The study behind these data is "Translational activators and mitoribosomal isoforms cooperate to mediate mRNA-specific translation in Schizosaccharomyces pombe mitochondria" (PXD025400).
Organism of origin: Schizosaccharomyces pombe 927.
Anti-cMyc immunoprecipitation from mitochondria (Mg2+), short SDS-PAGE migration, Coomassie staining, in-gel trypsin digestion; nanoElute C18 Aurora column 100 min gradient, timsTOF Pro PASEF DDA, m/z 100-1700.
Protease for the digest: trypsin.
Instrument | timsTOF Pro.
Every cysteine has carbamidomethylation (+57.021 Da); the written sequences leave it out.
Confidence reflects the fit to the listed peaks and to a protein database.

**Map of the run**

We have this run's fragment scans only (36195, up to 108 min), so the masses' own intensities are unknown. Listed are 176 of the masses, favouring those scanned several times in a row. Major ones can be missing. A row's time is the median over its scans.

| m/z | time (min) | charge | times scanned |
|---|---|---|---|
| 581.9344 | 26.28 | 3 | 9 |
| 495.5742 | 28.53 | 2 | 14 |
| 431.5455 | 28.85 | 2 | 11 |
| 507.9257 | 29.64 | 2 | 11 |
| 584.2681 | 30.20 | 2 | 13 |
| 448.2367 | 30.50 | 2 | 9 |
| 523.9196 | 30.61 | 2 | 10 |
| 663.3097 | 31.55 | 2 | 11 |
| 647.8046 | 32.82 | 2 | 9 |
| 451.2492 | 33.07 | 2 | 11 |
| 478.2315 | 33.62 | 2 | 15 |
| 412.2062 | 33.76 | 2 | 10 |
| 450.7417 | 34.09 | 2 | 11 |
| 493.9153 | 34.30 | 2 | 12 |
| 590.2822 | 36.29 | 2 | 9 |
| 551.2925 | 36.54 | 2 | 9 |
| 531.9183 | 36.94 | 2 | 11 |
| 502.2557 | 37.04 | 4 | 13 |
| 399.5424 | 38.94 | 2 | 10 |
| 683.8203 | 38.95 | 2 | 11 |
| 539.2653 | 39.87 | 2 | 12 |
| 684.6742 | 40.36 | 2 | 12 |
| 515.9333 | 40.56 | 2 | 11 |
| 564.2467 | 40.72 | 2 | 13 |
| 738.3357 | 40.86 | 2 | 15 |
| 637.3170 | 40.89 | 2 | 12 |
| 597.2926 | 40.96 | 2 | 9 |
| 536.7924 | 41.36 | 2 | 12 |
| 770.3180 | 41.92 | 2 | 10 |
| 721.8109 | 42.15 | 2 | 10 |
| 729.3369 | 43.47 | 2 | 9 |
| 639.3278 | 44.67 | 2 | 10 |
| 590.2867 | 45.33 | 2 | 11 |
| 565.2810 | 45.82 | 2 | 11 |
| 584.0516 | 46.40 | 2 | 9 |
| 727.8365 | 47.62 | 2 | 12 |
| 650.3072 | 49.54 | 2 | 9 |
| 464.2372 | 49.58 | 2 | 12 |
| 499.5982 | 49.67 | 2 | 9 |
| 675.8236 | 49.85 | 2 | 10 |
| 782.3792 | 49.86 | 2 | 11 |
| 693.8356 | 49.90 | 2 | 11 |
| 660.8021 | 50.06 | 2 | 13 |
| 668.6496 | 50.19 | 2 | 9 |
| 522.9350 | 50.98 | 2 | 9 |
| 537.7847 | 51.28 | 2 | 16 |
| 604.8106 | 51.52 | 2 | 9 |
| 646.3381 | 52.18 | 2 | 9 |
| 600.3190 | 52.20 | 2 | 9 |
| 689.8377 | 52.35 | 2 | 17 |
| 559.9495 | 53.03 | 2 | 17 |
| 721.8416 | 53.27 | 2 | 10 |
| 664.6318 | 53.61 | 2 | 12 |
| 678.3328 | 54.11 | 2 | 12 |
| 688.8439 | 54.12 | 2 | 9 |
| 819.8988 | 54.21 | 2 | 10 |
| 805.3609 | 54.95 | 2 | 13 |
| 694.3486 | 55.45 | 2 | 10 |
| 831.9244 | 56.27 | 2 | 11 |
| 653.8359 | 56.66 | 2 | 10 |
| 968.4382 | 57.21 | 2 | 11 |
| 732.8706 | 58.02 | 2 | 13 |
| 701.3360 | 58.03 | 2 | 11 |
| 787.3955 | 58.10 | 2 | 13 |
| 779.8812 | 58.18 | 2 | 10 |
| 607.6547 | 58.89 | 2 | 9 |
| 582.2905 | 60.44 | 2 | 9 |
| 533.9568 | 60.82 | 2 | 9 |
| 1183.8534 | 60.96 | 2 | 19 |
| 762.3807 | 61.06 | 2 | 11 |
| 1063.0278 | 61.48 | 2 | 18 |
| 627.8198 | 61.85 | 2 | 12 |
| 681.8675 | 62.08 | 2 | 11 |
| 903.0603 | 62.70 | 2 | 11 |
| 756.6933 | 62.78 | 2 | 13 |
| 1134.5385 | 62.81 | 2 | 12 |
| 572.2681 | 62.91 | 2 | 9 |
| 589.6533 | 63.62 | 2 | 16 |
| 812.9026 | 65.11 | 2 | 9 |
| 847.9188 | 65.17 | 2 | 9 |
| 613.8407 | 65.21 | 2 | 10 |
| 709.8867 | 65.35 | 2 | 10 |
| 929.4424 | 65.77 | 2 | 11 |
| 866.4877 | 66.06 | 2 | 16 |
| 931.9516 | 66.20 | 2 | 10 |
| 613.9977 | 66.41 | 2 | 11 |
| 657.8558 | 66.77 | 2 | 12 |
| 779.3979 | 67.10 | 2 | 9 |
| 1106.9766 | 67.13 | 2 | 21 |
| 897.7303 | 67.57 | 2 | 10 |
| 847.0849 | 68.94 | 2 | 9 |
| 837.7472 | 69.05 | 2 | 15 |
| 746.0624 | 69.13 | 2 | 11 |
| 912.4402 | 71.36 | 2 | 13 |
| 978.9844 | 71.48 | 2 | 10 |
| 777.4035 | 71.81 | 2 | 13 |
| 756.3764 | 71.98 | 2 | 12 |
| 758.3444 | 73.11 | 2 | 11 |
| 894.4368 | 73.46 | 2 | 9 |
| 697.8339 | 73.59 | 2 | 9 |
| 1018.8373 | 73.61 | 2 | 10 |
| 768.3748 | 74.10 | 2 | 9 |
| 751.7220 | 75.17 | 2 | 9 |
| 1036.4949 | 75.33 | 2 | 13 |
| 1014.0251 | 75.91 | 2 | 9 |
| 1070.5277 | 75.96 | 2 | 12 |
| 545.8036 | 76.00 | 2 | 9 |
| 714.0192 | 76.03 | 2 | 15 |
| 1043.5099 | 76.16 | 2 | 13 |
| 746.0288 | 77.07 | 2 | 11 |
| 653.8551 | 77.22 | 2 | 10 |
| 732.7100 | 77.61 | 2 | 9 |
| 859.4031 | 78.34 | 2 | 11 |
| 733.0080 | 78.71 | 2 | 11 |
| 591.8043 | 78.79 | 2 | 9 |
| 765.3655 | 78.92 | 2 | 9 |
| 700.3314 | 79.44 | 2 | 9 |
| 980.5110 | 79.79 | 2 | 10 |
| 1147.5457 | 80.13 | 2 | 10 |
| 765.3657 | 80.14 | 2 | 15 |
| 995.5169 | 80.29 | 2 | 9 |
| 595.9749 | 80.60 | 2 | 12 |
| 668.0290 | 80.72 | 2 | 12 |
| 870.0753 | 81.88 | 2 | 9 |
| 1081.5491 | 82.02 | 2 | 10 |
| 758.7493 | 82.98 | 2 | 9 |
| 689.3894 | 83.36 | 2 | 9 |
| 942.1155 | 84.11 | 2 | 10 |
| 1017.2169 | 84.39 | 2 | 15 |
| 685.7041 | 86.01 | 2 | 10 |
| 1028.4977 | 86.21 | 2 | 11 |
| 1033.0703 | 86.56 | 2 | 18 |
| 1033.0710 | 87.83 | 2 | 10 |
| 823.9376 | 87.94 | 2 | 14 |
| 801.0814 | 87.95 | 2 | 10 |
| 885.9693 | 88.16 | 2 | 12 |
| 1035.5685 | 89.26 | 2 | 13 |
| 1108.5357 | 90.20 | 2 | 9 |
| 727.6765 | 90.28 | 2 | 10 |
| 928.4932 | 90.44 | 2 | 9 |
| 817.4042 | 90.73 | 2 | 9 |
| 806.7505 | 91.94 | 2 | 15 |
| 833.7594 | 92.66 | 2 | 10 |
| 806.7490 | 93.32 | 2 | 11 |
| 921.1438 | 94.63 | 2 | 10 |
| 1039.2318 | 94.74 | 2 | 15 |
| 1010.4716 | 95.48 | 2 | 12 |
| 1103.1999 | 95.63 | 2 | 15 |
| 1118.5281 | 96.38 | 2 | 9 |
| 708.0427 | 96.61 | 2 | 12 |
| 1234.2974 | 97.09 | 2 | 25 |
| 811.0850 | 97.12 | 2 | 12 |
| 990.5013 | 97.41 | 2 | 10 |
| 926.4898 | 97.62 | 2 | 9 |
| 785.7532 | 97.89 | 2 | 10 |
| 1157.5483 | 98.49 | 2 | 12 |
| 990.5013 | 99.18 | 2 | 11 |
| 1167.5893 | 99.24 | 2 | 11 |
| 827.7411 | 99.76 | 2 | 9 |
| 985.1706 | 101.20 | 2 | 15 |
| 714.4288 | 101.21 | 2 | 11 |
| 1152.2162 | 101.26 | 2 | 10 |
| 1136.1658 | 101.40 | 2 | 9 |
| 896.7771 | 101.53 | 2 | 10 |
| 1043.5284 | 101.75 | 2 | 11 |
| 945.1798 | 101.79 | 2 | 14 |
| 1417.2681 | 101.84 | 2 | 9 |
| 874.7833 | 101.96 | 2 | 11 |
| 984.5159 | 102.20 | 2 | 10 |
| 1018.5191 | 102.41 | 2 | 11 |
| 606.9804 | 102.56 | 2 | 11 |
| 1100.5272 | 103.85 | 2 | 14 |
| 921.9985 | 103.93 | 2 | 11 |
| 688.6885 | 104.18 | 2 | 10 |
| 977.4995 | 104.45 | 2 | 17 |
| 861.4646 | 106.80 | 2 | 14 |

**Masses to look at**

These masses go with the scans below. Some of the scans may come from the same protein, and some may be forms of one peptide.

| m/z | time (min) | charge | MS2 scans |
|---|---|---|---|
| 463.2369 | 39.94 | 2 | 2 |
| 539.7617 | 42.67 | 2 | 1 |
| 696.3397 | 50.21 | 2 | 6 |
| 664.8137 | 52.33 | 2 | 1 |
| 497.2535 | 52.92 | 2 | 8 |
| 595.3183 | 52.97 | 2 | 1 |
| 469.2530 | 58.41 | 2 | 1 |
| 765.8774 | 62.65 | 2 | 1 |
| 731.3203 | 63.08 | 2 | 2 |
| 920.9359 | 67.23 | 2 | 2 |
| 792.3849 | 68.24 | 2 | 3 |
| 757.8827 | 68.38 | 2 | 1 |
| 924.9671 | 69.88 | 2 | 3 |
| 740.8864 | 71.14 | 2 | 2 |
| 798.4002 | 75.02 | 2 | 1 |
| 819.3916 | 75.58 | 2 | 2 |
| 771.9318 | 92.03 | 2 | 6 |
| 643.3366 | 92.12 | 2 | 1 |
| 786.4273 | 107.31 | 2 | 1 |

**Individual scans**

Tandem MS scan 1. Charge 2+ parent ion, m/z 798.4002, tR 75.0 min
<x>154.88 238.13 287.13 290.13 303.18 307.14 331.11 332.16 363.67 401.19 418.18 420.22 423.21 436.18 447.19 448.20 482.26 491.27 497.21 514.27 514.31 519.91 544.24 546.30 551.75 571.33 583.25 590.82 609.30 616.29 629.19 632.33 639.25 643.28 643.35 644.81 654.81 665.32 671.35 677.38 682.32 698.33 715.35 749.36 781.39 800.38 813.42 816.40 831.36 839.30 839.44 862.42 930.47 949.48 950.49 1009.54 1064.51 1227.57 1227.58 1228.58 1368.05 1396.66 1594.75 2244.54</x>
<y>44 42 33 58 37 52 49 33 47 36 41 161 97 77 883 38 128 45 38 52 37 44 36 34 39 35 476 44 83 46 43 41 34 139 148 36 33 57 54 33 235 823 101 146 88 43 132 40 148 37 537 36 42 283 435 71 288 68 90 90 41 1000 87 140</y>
Proposed peptide: VTPAYDPAVVFECK
Confidence: 90%
Protein: Meiotically up-regulated gene 157 protein (mug157, Q10449)
Identified fragments: 307.14 = y2, 418.18 = y3-H2O, 436.18 = y3, 447.19 = internal PAYD, 514.27 = b5-H2O, 544.24 = internal PAYDP, 583.25 = y4, 643.35 = internal PAVVFE, 682.32 = y5, 698.33 = y12(2+), 781.39 = y6, 949.48 = y8, 1064.51 = y9, 1227.57 = y10, 1228.58 = y10 isotope

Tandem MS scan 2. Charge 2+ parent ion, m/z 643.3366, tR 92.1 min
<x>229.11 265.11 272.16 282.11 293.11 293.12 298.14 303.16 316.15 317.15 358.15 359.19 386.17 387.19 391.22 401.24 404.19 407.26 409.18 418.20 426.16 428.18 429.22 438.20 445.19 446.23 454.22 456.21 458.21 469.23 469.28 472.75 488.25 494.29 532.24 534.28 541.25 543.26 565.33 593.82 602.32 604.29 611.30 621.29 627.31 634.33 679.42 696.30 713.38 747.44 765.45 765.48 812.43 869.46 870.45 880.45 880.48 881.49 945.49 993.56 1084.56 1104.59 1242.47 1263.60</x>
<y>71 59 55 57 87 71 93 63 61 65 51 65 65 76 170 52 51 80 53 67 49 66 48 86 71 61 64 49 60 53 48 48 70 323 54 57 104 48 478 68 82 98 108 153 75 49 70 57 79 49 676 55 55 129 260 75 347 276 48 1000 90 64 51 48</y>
Proposed peptide: YELDSLASFLK
Confidence: 99%
Protein: Meiotically up-regulated gene 157 protein (mug157, Q10449)
Identified fragments: 272.16 = internal SLA, 293.11 = b2, 298.14 = internal LDS-H2O, 316.15 = internal LDS, 387.19 = internal DSLA, 407.26 = y3, 445.19 = internal ELDS, 494.29 = y4, 565.33 = y5, 634.33 = prec-H2O(2+), 747.44 = y7-H2O, 765.45 = y7, 880.48 = y8, 993.56 = y9, 1104.59 = y10-H2O

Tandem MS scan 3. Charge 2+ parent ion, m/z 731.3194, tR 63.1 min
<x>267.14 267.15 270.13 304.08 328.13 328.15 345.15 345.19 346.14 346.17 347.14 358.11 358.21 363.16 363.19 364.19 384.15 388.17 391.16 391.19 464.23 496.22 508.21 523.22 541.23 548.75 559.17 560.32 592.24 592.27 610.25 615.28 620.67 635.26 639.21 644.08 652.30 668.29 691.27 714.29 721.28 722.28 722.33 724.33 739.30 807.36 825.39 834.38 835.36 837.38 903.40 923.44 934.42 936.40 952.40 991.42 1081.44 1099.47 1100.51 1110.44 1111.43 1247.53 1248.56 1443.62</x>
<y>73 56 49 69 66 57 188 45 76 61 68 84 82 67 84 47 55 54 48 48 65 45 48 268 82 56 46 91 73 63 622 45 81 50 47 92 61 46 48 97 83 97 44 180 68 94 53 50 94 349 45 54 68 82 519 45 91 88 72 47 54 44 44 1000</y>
Proposed peptide: QSFFDNISCESK
Confidence: 99%
Protein: Protein sum2 (sum2, Q9HGL3)
Identified fragments: 345.15 = b3-H2O, 346.14 = b3-NH3, 363.16 = b3, 363.19 = y3, 523.22 = y4, 541.23 = y9-H2O(2+), 592.24 = y5-H2O, 610.25 = y5, 721.28 = b6-H2O, 722.28 = b6-NH3, 739.30 = b6, 834.38 = b7-H2O, 835.36 = b7-NH3, 837.38 = y7, 952.40 = y8, 1081.44 = b9-H2O, 1099.47 = b9

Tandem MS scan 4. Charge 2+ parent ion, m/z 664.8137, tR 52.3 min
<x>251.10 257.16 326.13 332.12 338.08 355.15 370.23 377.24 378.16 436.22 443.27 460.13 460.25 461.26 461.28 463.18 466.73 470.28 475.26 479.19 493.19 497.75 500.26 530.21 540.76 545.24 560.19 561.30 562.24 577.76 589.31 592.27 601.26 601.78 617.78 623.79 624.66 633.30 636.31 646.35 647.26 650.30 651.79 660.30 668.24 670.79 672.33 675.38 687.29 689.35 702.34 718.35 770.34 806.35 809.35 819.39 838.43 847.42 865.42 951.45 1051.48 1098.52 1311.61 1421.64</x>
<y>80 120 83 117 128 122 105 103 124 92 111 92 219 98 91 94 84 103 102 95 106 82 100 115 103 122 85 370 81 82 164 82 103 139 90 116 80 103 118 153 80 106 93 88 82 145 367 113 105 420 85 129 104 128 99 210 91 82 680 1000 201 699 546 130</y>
Proposed peptide: TEFDFQTANQK
Confidence: 99%
Protein: Protein sum2 (sum2, Q9HGL3)
Identified fragments: 257.16 = y2-H2O, 378.16 = b3, 460.25 = y4, 493.19 = b4, 540.76 = y9-H2O(2+), 561.30 = y5, 672.33 = y6-NH3, 689.35 = y6, 819.39 = y7-NH3, 951.45 = y8, 1098.52 = y9

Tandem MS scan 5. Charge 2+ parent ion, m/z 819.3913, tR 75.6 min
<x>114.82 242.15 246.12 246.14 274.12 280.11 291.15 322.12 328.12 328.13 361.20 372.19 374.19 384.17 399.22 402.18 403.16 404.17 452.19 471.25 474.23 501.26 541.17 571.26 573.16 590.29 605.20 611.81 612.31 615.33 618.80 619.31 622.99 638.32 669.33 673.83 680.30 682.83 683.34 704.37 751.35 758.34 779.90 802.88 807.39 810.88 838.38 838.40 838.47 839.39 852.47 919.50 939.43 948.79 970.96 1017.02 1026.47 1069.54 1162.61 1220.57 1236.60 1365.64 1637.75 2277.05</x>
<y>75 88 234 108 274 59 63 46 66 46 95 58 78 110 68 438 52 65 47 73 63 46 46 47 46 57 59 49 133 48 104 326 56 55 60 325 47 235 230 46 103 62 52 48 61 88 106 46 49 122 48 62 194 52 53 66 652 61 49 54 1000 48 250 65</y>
Proposed peptide: CLQPISTSFNEWR
Confidence: 99%
Protein: Tryptophan--tRNA ligase, mitochondrial (msw1, O42875)
Identified fragments: 246.12 = a2, 274.12 = b2, 361.20 = y2, 374.19 = a3, 384.17 = b3-H2O, 402.18 = b3, 612.31 = b5, 618.80 = y10(2+), 673.83 = y11-H2O(2+), 682.83 = y11(2+), 751.35 = y5, 810.88 = prec-NH3(2+), 838.38 = y6, 939.43 = y7, 1026.47 = y8, 1236.60 = y10

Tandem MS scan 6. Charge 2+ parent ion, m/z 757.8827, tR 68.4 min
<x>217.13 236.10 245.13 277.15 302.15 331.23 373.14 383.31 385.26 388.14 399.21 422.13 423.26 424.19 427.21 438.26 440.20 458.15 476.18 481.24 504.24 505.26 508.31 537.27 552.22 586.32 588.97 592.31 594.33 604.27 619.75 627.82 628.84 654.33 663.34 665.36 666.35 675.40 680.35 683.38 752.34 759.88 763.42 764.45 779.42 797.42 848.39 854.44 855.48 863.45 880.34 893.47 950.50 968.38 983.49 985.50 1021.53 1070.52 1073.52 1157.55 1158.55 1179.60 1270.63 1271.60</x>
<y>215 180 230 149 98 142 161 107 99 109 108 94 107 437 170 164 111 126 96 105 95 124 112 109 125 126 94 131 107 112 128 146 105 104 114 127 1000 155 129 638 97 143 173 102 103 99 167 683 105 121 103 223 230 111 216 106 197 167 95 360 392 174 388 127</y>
Proposed peptide: MILSSEGNPYYLK
Confidence: 99%
Protein: Meiotically up-regulated gene 157 protein (mug157, Q10449)
Identified fragments: 217.13 = a2, 245.13 = b2, 388.14 = internal SEGN, 399.21 = y6(2+), 423.26 = y3, 424.19 = internal PYY, 586.32 = y4, 666.35 = y5-NH3, 683.38 = y5, 797.42 = y6, 854.44 = y7, 983.49 = y8, 1070.52 = y9, 1157.55 = y10, 1158.55 = y10 isotope, 1270.63 = y11

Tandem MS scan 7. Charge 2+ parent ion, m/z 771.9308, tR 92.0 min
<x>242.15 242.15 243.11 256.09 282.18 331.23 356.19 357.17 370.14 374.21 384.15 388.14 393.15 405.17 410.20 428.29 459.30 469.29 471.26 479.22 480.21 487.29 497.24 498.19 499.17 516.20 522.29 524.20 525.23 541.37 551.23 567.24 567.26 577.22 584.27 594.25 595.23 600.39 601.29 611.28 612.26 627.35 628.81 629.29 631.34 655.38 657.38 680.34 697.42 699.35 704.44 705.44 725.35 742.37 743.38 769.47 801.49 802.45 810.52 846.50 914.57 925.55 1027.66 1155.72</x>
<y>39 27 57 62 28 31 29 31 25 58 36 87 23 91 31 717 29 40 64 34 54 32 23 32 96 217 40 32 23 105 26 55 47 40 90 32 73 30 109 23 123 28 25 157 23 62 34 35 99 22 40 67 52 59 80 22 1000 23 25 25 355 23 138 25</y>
Proposed peptide: DSANQLLPYLPLAK
Confidence: 99%
Protein: Meiotically up-regulated gene 157 protein (mug157, Q10449)
Identified fragments: 243.11 = internal NQ, 256.09 = b3-H2O, 282.18 = internal PLA, 331.23 = y3, 374.21 = internal LPY, 388.14 = b4, 428.29 = y4, 498.19 = b5-H2O, 499.17 = b5-NH3, 516.20 = b5, 541.37 = y5, 601.29 = a6, 611.28 = b6-H2O, 612.26 = b6-NH3, 629.29 = b6, 655.38 = internal PYLPLA, 704.44 = y6, 725.35 = b7-NH3, 742.37 = b7, 801.49 = y7, 914.57 = y8, 1027.66 = y9, 1155.72 = y10

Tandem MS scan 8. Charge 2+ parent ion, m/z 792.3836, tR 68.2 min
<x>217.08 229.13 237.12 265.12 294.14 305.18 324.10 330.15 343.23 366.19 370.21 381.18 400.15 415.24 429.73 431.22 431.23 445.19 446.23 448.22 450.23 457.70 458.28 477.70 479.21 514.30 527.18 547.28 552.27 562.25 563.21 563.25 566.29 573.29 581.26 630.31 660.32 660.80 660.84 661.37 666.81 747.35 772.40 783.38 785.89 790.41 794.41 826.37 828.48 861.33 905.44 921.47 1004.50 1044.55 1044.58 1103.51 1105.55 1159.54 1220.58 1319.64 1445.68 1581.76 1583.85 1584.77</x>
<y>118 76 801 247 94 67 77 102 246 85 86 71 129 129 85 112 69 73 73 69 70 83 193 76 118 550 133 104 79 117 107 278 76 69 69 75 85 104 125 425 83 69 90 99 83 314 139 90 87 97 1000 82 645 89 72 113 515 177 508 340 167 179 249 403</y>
Proposed peptide: TYVDTVDEFGNPVK
Confidence: 99%
Protein: Uncharacterized transporter PB1C11.03 (SPCPB1C11.03, Q9C0U9)
Identified fragments: 237.12 = a2, 265.12 = b2, 343.23 = y3, 445.19 = internal TVDE, 479.21 = b4, 514.30 = y5, 562.25 = b5-H2O, 660.32 = y12(2+), 661.37 = y6, 772.40 = y7-H2O, 783.38 = prec-H2O(2+), 790.41 = y7, 905.44 = y8, 1004.50 = y9, 1105.55 = y10, 1220.58 = y11, 1319.64 = y12

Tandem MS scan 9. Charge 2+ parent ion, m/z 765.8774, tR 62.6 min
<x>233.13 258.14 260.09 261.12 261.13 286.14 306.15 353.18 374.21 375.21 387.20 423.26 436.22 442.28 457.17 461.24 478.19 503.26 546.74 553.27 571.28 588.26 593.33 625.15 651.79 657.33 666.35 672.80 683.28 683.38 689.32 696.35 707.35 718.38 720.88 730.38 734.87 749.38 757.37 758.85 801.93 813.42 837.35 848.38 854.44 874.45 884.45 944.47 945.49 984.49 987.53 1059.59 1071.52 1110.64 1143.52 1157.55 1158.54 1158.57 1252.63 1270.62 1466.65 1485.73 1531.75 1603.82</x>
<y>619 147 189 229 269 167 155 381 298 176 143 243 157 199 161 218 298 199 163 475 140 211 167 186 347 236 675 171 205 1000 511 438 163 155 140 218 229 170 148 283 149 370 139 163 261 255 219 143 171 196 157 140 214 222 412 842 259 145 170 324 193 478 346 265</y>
Compared with scan 6, this peptide measures about 15.99 Da heavier. Recurring here: that scan's y3, y5, y7, y10 and y11. Shifted by that mass: that scan's b2 to 261.12.
Proposed peptide: M[+15.9949]ILSSEGNPYYLK
Confidence: 99%
Protein: Meiotically up-regulated gene 157 protein (mug157, Q10449)
Identified fragments: 233.13 = a2, 261.12 = b2, 374.21 = b3, 423.26 = y3, 461.24 = b4, 666.35 = y5-NH3, 683.38 = y5, 757.37 = prec-NH3(2+), 848.38 = b8, 854.44 = y7, 1157.55 = y10, 1252.63 = y11-H2O, 1270.62 = y11

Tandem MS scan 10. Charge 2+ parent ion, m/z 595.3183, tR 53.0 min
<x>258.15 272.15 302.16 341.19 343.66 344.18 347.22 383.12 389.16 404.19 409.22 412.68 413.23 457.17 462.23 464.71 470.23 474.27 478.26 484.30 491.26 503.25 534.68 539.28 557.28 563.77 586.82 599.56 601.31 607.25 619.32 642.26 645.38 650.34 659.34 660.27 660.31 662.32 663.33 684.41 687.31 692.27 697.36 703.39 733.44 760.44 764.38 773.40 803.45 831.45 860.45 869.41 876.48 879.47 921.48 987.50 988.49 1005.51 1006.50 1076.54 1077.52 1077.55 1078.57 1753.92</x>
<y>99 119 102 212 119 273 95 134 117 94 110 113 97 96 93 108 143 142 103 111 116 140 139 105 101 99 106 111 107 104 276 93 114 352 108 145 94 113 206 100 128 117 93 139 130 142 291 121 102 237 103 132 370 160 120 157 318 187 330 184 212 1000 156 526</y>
Proposed peptide: IAEGSLETIEK
Confidence: 90%
Protein: Uncharacterized transporter PB1C11.03 (SPCPB1C11.03, Q9C0U9)
Identified fragments: 258.15 = y2-H2O, 503.25 = y9(2+), 601.31 = y5-H2O, 619.32 = y5, 876.48 = y8, 987.50 = y9-H2O, 988.49 = y9-NH3, 1005.51 = y9, 1076.54 = y10

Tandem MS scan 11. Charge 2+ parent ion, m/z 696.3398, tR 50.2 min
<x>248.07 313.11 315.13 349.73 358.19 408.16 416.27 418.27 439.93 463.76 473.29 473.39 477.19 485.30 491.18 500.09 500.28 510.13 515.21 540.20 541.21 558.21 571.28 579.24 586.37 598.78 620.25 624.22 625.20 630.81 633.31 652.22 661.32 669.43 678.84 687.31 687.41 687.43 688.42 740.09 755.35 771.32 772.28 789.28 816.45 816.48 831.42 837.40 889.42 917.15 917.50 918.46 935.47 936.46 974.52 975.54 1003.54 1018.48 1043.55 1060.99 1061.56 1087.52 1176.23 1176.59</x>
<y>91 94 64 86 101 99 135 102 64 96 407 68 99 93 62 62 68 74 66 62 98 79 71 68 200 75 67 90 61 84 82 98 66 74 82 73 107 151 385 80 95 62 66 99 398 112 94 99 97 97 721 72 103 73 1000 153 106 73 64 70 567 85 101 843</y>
Proposed peptide: NTDSGTETLGLAGR
Confidence: 99%
Protein: Meiotically up-regulated gene 157 protein (mug157, Q10449)
Identified fragments: 313.11 = b3-H2O, 416.27 = y4, 473.29 = y5, 558.21 = b6-H2O, 586.37 = y6, 630.81 = y13-NH3(2+), 687.41 = y7, 789.28 = b8-NH3, 816.45 = y8, 917.50 = y9, 974.52 = y10, 1043.55 = y11-H2O, 1061.56 = y11, 1176.59 = y12

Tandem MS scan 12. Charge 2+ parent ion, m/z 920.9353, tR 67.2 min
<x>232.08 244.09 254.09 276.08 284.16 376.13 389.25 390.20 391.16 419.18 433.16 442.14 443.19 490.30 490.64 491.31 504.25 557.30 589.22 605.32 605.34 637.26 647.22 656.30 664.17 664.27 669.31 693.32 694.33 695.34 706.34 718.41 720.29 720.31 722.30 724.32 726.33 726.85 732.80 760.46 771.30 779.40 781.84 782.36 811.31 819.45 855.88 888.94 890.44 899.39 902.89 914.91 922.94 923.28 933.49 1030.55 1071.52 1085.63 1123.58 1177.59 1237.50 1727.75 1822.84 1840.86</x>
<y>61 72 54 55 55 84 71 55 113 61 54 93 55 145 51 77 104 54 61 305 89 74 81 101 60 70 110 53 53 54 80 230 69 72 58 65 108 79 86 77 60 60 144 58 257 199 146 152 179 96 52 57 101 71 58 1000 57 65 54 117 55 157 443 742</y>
Proposed peptide: LFENCM[+15.9949]PNTLDTTIR
Confidence: 99%
Protein: Meiotically up-regulated gene 157 protein (mug157, Q10449)
Identified fragments: 389.25 = y3, 390.20 = b3, 391.16 = internal FEN, 490.30 = y4, 504.25 = b4, 605.32 = y5, 664.27 = b5, 669.31 = y11(2+), 694.33 = y12-CH4SO(2+), 718.41 = y6, 726.33 = y12(2+), 781.84 = y13-H2O(2+), 811.31 = b6, 819.45 = y7, 855.88 = y14-NH3(2+), 933.49 = y8, 1030.55 = y9, 1177.59 = y10, 1727.75 = y14

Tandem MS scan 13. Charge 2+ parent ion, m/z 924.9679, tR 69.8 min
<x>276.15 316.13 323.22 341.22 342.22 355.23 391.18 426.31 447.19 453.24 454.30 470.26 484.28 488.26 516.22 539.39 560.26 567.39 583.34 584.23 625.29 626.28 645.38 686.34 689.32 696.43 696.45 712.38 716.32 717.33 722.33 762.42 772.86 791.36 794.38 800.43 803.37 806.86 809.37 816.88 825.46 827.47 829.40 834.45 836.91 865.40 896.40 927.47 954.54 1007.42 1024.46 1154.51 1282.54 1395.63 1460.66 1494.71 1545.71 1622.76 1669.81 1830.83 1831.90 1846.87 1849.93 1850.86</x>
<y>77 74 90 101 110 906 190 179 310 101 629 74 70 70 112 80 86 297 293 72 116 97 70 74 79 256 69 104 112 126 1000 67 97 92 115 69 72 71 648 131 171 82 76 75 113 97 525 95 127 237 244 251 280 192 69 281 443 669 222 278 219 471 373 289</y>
Proposed peptide: IIQVLEEQSSPSFDEK
Confidence: 99%
Protein: Meiotically up-regulated gene 157 protein (mug157, Q10449)
Identified fragments: 276.15 = y2, 341.22 = internal IQV, 355.23 = b3, 391.18 = y3, 426.31 = a4, 454.30 = b4, 470.26 = internal QVLE, 539.39 = a5, 567.39 = b5, 625.29 = y5, 689.32 = y12-H2O(2+), 696.43 = b6, 722.33 = y6, 791.36 = y7-H2O, 803.37 = y14-NH3(2+), 809.37 = y7, 825.46 = b7, 896.40 = y8, 1007.42 = y9-NH3, 1024.46 = y9, 1282.54 = y11, 1395.63 = y12, 1494.71 = y13, 1622.76 = y14

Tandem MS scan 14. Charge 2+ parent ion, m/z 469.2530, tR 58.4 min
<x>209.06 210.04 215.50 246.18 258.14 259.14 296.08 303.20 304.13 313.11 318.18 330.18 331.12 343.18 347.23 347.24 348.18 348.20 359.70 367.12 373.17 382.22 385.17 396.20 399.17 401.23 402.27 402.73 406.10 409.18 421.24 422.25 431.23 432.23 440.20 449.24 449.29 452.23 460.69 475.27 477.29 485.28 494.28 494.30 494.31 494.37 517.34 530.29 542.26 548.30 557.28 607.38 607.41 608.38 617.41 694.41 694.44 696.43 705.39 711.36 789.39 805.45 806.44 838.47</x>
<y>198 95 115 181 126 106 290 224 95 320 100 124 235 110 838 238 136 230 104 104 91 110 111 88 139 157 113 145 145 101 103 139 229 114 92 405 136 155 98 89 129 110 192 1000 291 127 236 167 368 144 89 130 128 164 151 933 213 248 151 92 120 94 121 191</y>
Proposed peptide: DQSIFTVK
Confidence: 99%
Protein: Meiotically up-regulated gene 157 protein (mug157, Q10449)
Identified fragments: 246.18 = y2, 313.11 = b3-H2O, 331.12 = b3, 347.23 = y3, 402.73 = y7-H2O(2+), 494.30 = y4, 607.38 = y5, 694.41 = y6, 805.45 = y7-NH3

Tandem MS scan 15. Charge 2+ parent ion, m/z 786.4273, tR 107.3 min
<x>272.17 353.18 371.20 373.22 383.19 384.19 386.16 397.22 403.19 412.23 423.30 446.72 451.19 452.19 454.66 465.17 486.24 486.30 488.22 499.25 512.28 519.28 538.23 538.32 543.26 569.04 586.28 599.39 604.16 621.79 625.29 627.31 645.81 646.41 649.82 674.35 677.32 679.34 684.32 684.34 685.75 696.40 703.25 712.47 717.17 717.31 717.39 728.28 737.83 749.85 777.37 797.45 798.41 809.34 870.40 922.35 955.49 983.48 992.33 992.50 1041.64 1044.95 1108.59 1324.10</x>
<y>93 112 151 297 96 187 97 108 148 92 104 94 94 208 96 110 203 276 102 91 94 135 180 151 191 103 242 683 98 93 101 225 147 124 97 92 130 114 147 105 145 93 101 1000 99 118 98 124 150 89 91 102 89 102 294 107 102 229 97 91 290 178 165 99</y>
Proposed peptide: unidentified

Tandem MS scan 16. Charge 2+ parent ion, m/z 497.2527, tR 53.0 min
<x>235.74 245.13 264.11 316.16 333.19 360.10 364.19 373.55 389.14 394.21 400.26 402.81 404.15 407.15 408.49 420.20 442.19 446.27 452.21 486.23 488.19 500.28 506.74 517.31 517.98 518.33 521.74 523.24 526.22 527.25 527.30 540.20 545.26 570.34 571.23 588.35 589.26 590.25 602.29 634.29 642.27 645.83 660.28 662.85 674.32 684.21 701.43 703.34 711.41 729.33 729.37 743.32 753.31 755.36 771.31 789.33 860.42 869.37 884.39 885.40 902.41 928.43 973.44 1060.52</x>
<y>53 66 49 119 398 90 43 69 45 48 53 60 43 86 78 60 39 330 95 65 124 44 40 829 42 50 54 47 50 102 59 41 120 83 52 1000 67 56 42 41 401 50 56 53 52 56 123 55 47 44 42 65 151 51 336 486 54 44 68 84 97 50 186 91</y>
Proposed peptide: not identified

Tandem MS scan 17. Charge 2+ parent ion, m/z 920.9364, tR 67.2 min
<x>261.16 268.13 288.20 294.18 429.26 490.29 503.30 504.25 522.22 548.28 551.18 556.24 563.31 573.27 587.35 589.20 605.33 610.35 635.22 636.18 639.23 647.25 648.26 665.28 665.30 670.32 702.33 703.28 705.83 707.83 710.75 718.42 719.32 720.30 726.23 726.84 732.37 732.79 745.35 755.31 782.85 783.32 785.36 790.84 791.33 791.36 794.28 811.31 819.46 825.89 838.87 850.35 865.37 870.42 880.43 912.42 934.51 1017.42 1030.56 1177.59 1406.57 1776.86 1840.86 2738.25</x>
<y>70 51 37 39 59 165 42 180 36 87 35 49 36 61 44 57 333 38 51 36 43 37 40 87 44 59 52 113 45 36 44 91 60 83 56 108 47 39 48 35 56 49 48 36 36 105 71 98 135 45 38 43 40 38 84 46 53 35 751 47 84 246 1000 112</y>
Same precursor as scan 12 and at about the same time. The peaks in common include that scan's b4, b6, y4, y5, y6, y7, y9 and y10.
Proposed peptide: LFENCM[+15.9949]PNTLDTTIR
Confidence: 99%
Protein: Meiotically up-regulated gene 157 protein (mug157, Q10449)
Identified fragments: 261.16 = b2, 288.20 = y2, 490.29 = y4, 504.25 = b4, 605.33 = y5, 647.25 = b5-NH3, 718.42 = y6, 783.32 = a6, 790.84 = y13(2+), 794.28 = b6-NH3, 811.31 = b6, 819.46 = y7, 912.42 = prec-NH3(2+), 1030.56 = y9, 1177.59 = y10, 1840.86 = prec

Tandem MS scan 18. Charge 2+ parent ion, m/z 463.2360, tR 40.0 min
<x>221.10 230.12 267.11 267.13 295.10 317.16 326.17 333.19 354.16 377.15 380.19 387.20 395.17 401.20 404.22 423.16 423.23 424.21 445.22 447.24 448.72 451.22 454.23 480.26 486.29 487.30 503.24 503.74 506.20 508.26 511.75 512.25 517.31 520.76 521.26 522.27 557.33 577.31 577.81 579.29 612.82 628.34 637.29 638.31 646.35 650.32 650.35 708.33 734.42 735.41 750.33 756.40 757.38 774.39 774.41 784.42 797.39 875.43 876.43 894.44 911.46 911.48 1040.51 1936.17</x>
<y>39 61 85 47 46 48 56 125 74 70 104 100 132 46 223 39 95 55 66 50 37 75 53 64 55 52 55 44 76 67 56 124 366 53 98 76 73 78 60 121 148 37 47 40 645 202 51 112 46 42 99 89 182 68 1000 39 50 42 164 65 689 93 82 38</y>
Proposed peptide: unidentified

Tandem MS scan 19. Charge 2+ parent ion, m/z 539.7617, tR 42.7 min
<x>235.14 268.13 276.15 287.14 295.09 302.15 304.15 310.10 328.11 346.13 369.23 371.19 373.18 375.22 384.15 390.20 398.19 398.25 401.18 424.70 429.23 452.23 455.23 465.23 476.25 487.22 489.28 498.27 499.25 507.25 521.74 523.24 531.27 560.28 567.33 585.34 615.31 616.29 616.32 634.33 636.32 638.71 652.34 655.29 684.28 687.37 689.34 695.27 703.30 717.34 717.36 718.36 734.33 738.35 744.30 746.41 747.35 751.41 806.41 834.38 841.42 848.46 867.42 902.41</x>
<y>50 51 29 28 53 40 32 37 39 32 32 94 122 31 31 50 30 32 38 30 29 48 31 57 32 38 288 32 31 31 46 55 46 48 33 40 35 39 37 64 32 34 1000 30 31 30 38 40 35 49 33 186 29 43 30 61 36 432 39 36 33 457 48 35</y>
Proposed peptide: DDPVYVNTR
Confidence: 99%
Protein: Meiotically up-regulated gene 157 protein (mug157, Q10449)
Identified fragments: 310.10 = b3-H2O, 328.11 = b3, 373.18 = y3-NH3, 476.25 = internal VYVN, 489.28 = y4, 634.33 = y5-H2O, 652.34 = y5, 751.41 = y6, 848.46 = y7

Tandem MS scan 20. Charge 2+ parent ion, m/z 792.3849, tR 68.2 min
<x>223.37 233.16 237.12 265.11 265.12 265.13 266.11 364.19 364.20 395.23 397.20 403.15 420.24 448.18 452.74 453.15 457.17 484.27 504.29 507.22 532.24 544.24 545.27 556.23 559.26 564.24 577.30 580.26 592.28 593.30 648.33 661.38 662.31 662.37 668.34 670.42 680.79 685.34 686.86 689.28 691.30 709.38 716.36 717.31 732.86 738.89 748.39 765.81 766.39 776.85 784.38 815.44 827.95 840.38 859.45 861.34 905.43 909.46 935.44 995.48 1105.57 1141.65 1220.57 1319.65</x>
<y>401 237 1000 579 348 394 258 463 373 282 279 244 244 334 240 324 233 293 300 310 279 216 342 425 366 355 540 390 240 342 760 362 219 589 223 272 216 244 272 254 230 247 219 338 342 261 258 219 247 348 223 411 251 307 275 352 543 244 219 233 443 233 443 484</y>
The same precursor as scan 8 and at about the same time. Recurring here: scan 8's b2, y6, y8, y10, y11 and y12.
Proposed peptide: TYVDTVDEFGNPVK
Confidence: 90%
Protein: Uncharacterized transporter PB1C11.03 (SPCPB1C11.03, Q9C0U9)
Identified fragments: 237.12 = a2, 265.12 = b2, 364.19 = b3, 448.18 = internal EFGN, 580.26 = b5, 661.38 = y6, 732.86 = y13-H2O(2+), 905.43 = y8, 1105.57 = y10, 1220.57 = y11, 1319.65 = y12

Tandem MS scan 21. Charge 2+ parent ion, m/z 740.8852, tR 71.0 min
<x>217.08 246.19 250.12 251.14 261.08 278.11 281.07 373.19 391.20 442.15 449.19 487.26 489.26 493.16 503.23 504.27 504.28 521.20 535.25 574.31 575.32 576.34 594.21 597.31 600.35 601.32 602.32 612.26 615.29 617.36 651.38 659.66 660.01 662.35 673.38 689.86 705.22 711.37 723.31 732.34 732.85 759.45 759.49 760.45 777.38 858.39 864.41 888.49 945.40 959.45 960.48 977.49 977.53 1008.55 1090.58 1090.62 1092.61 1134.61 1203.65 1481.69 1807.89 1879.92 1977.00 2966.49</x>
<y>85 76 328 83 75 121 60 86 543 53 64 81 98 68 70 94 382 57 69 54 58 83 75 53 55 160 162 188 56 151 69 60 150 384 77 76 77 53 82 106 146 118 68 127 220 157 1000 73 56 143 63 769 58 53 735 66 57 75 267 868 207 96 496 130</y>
Proposed peptide: NYILLSDSTGEIR
Confidence: 99%
Protein: Tryptophan--tRNA ligase, mitochondrial (msw1, O42875)
Identified fragments: 250.12 = a2, 261.08 = b2-NH3, 373.19 = b3-H2O, 391.20 = b3, 487.26 = b4-NH3, 504.28 = b4, 575.32 = y5, 617.36 = b5, 662.35 = y6, 777.38 = y7, 864.41 = y8, 977.49 = y9, 1090.58 = y10, 1203.65 = y11

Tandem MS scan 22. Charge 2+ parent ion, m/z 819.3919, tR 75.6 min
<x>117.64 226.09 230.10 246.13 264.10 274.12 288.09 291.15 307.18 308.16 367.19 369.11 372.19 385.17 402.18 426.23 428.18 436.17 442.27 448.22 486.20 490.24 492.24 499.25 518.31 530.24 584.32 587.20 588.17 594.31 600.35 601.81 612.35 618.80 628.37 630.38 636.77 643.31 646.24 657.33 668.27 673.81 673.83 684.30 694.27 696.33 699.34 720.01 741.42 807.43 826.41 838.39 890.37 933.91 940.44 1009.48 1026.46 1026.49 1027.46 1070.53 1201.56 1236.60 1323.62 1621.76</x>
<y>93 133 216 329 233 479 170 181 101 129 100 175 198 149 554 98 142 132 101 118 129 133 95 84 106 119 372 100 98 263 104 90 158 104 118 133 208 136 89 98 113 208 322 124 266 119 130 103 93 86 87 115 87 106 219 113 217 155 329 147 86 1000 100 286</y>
Same precursor as scan 5 and at about the same time. Shared peaks include that scan's b2, b3, y6, y8, y10 and y10(2+).
Proposed peptide: CLQPISTSFNEWR
Confidence: 99%
Protein: Tryptophan--tRNA ligase, mitochondrial (msw1, O42875)
Identified fragments: 246.13 = a2, 274.12 = b2, 402.18 = b3, 426.23 = internal QPIS, 490.24 = y3, 594.31 = b5-H2O, 618.80 = y10(2+), 673.83 = y11-H2O(2+), 699.34 = b6, 838.39 = y6, 1026.46 = y8, 1236.60 = y10

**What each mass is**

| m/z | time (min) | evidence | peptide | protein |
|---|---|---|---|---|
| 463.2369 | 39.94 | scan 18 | unlabelled | - |
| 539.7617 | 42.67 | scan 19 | DDPVYVNTR | mug157 |
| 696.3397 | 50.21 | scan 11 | NTDSGTETLGLAGR | mug157 |
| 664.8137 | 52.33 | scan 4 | TEFDFQTANQK | sum2 |
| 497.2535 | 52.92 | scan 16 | unlabelled | - |
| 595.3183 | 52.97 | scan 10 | IAEGSLETIEK | SPCPB1C11.03 |
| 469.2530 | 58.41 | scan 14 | DQSIFTVK | mug157 |
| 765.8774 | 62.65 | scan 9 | M[+15.9949]ILSSEGNPYYLK | mug157 |
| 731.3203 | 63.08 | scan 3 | QSFFDNISCESK | sum2 |
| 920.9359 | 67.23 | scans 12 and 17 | LFENCM[+15.9949]PNTLDTTIR | mug157 |
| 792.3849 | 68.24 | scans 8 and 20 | TYVDTVDEFGNPVK | SPCPB1C11.03 |
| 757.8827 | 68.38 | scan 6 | MILSSEGNPYYLK | mug157 |
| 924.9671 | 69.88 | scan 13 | IIQVLEEQSSPSFDEK | mug157 |
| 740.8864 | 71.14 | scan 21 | NYILLSDSTGEIR | msw1 |
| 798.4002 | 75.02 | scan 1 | VTPAYDPAVVFECK | mug157 |
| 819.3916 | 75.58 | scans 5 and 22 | CLQPISTSFNEWR | msw1 |
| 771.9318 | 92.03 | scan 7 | DSANQLLPYLPLAK | mug157 |
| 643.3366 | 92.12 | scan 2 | YELDSLASFLK | mug157 |
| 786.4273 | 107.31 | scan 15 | unlabelled | - |

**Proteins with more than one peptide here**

- Scans 1, 2, 6, 7, 9, 11, 12, 13, 14, 17 and 19: 9 peptides of Meiotically up-regulated gene 157 protein (mug157, Q10449). These scans cover residues 83-97, 122-135, 183-207, 218-225, 233-248, 262-275, 391-399 and 401-413 of its 509 residues.
- Scans 3 and 4: 2 peptides of Protein sum2 (sum2, Q9HGL3). These scans cover residues 306-316 and 341-352 of its 426 residues.
- Scans 5, 21 and 22: 2 peptides of Tryptophan--tRNA ligase, mitochondrial (msw1, O42875). These scans cover residues 235-247 and 312-324 of its 361 residues.
- Scans 8, 10 and 20: 2 peptides of Uncharacterized transporter PB1C11.03 (SPCPB1C11.03, Q9C0U9). These scans cover residues 524-548 of its 570 residues.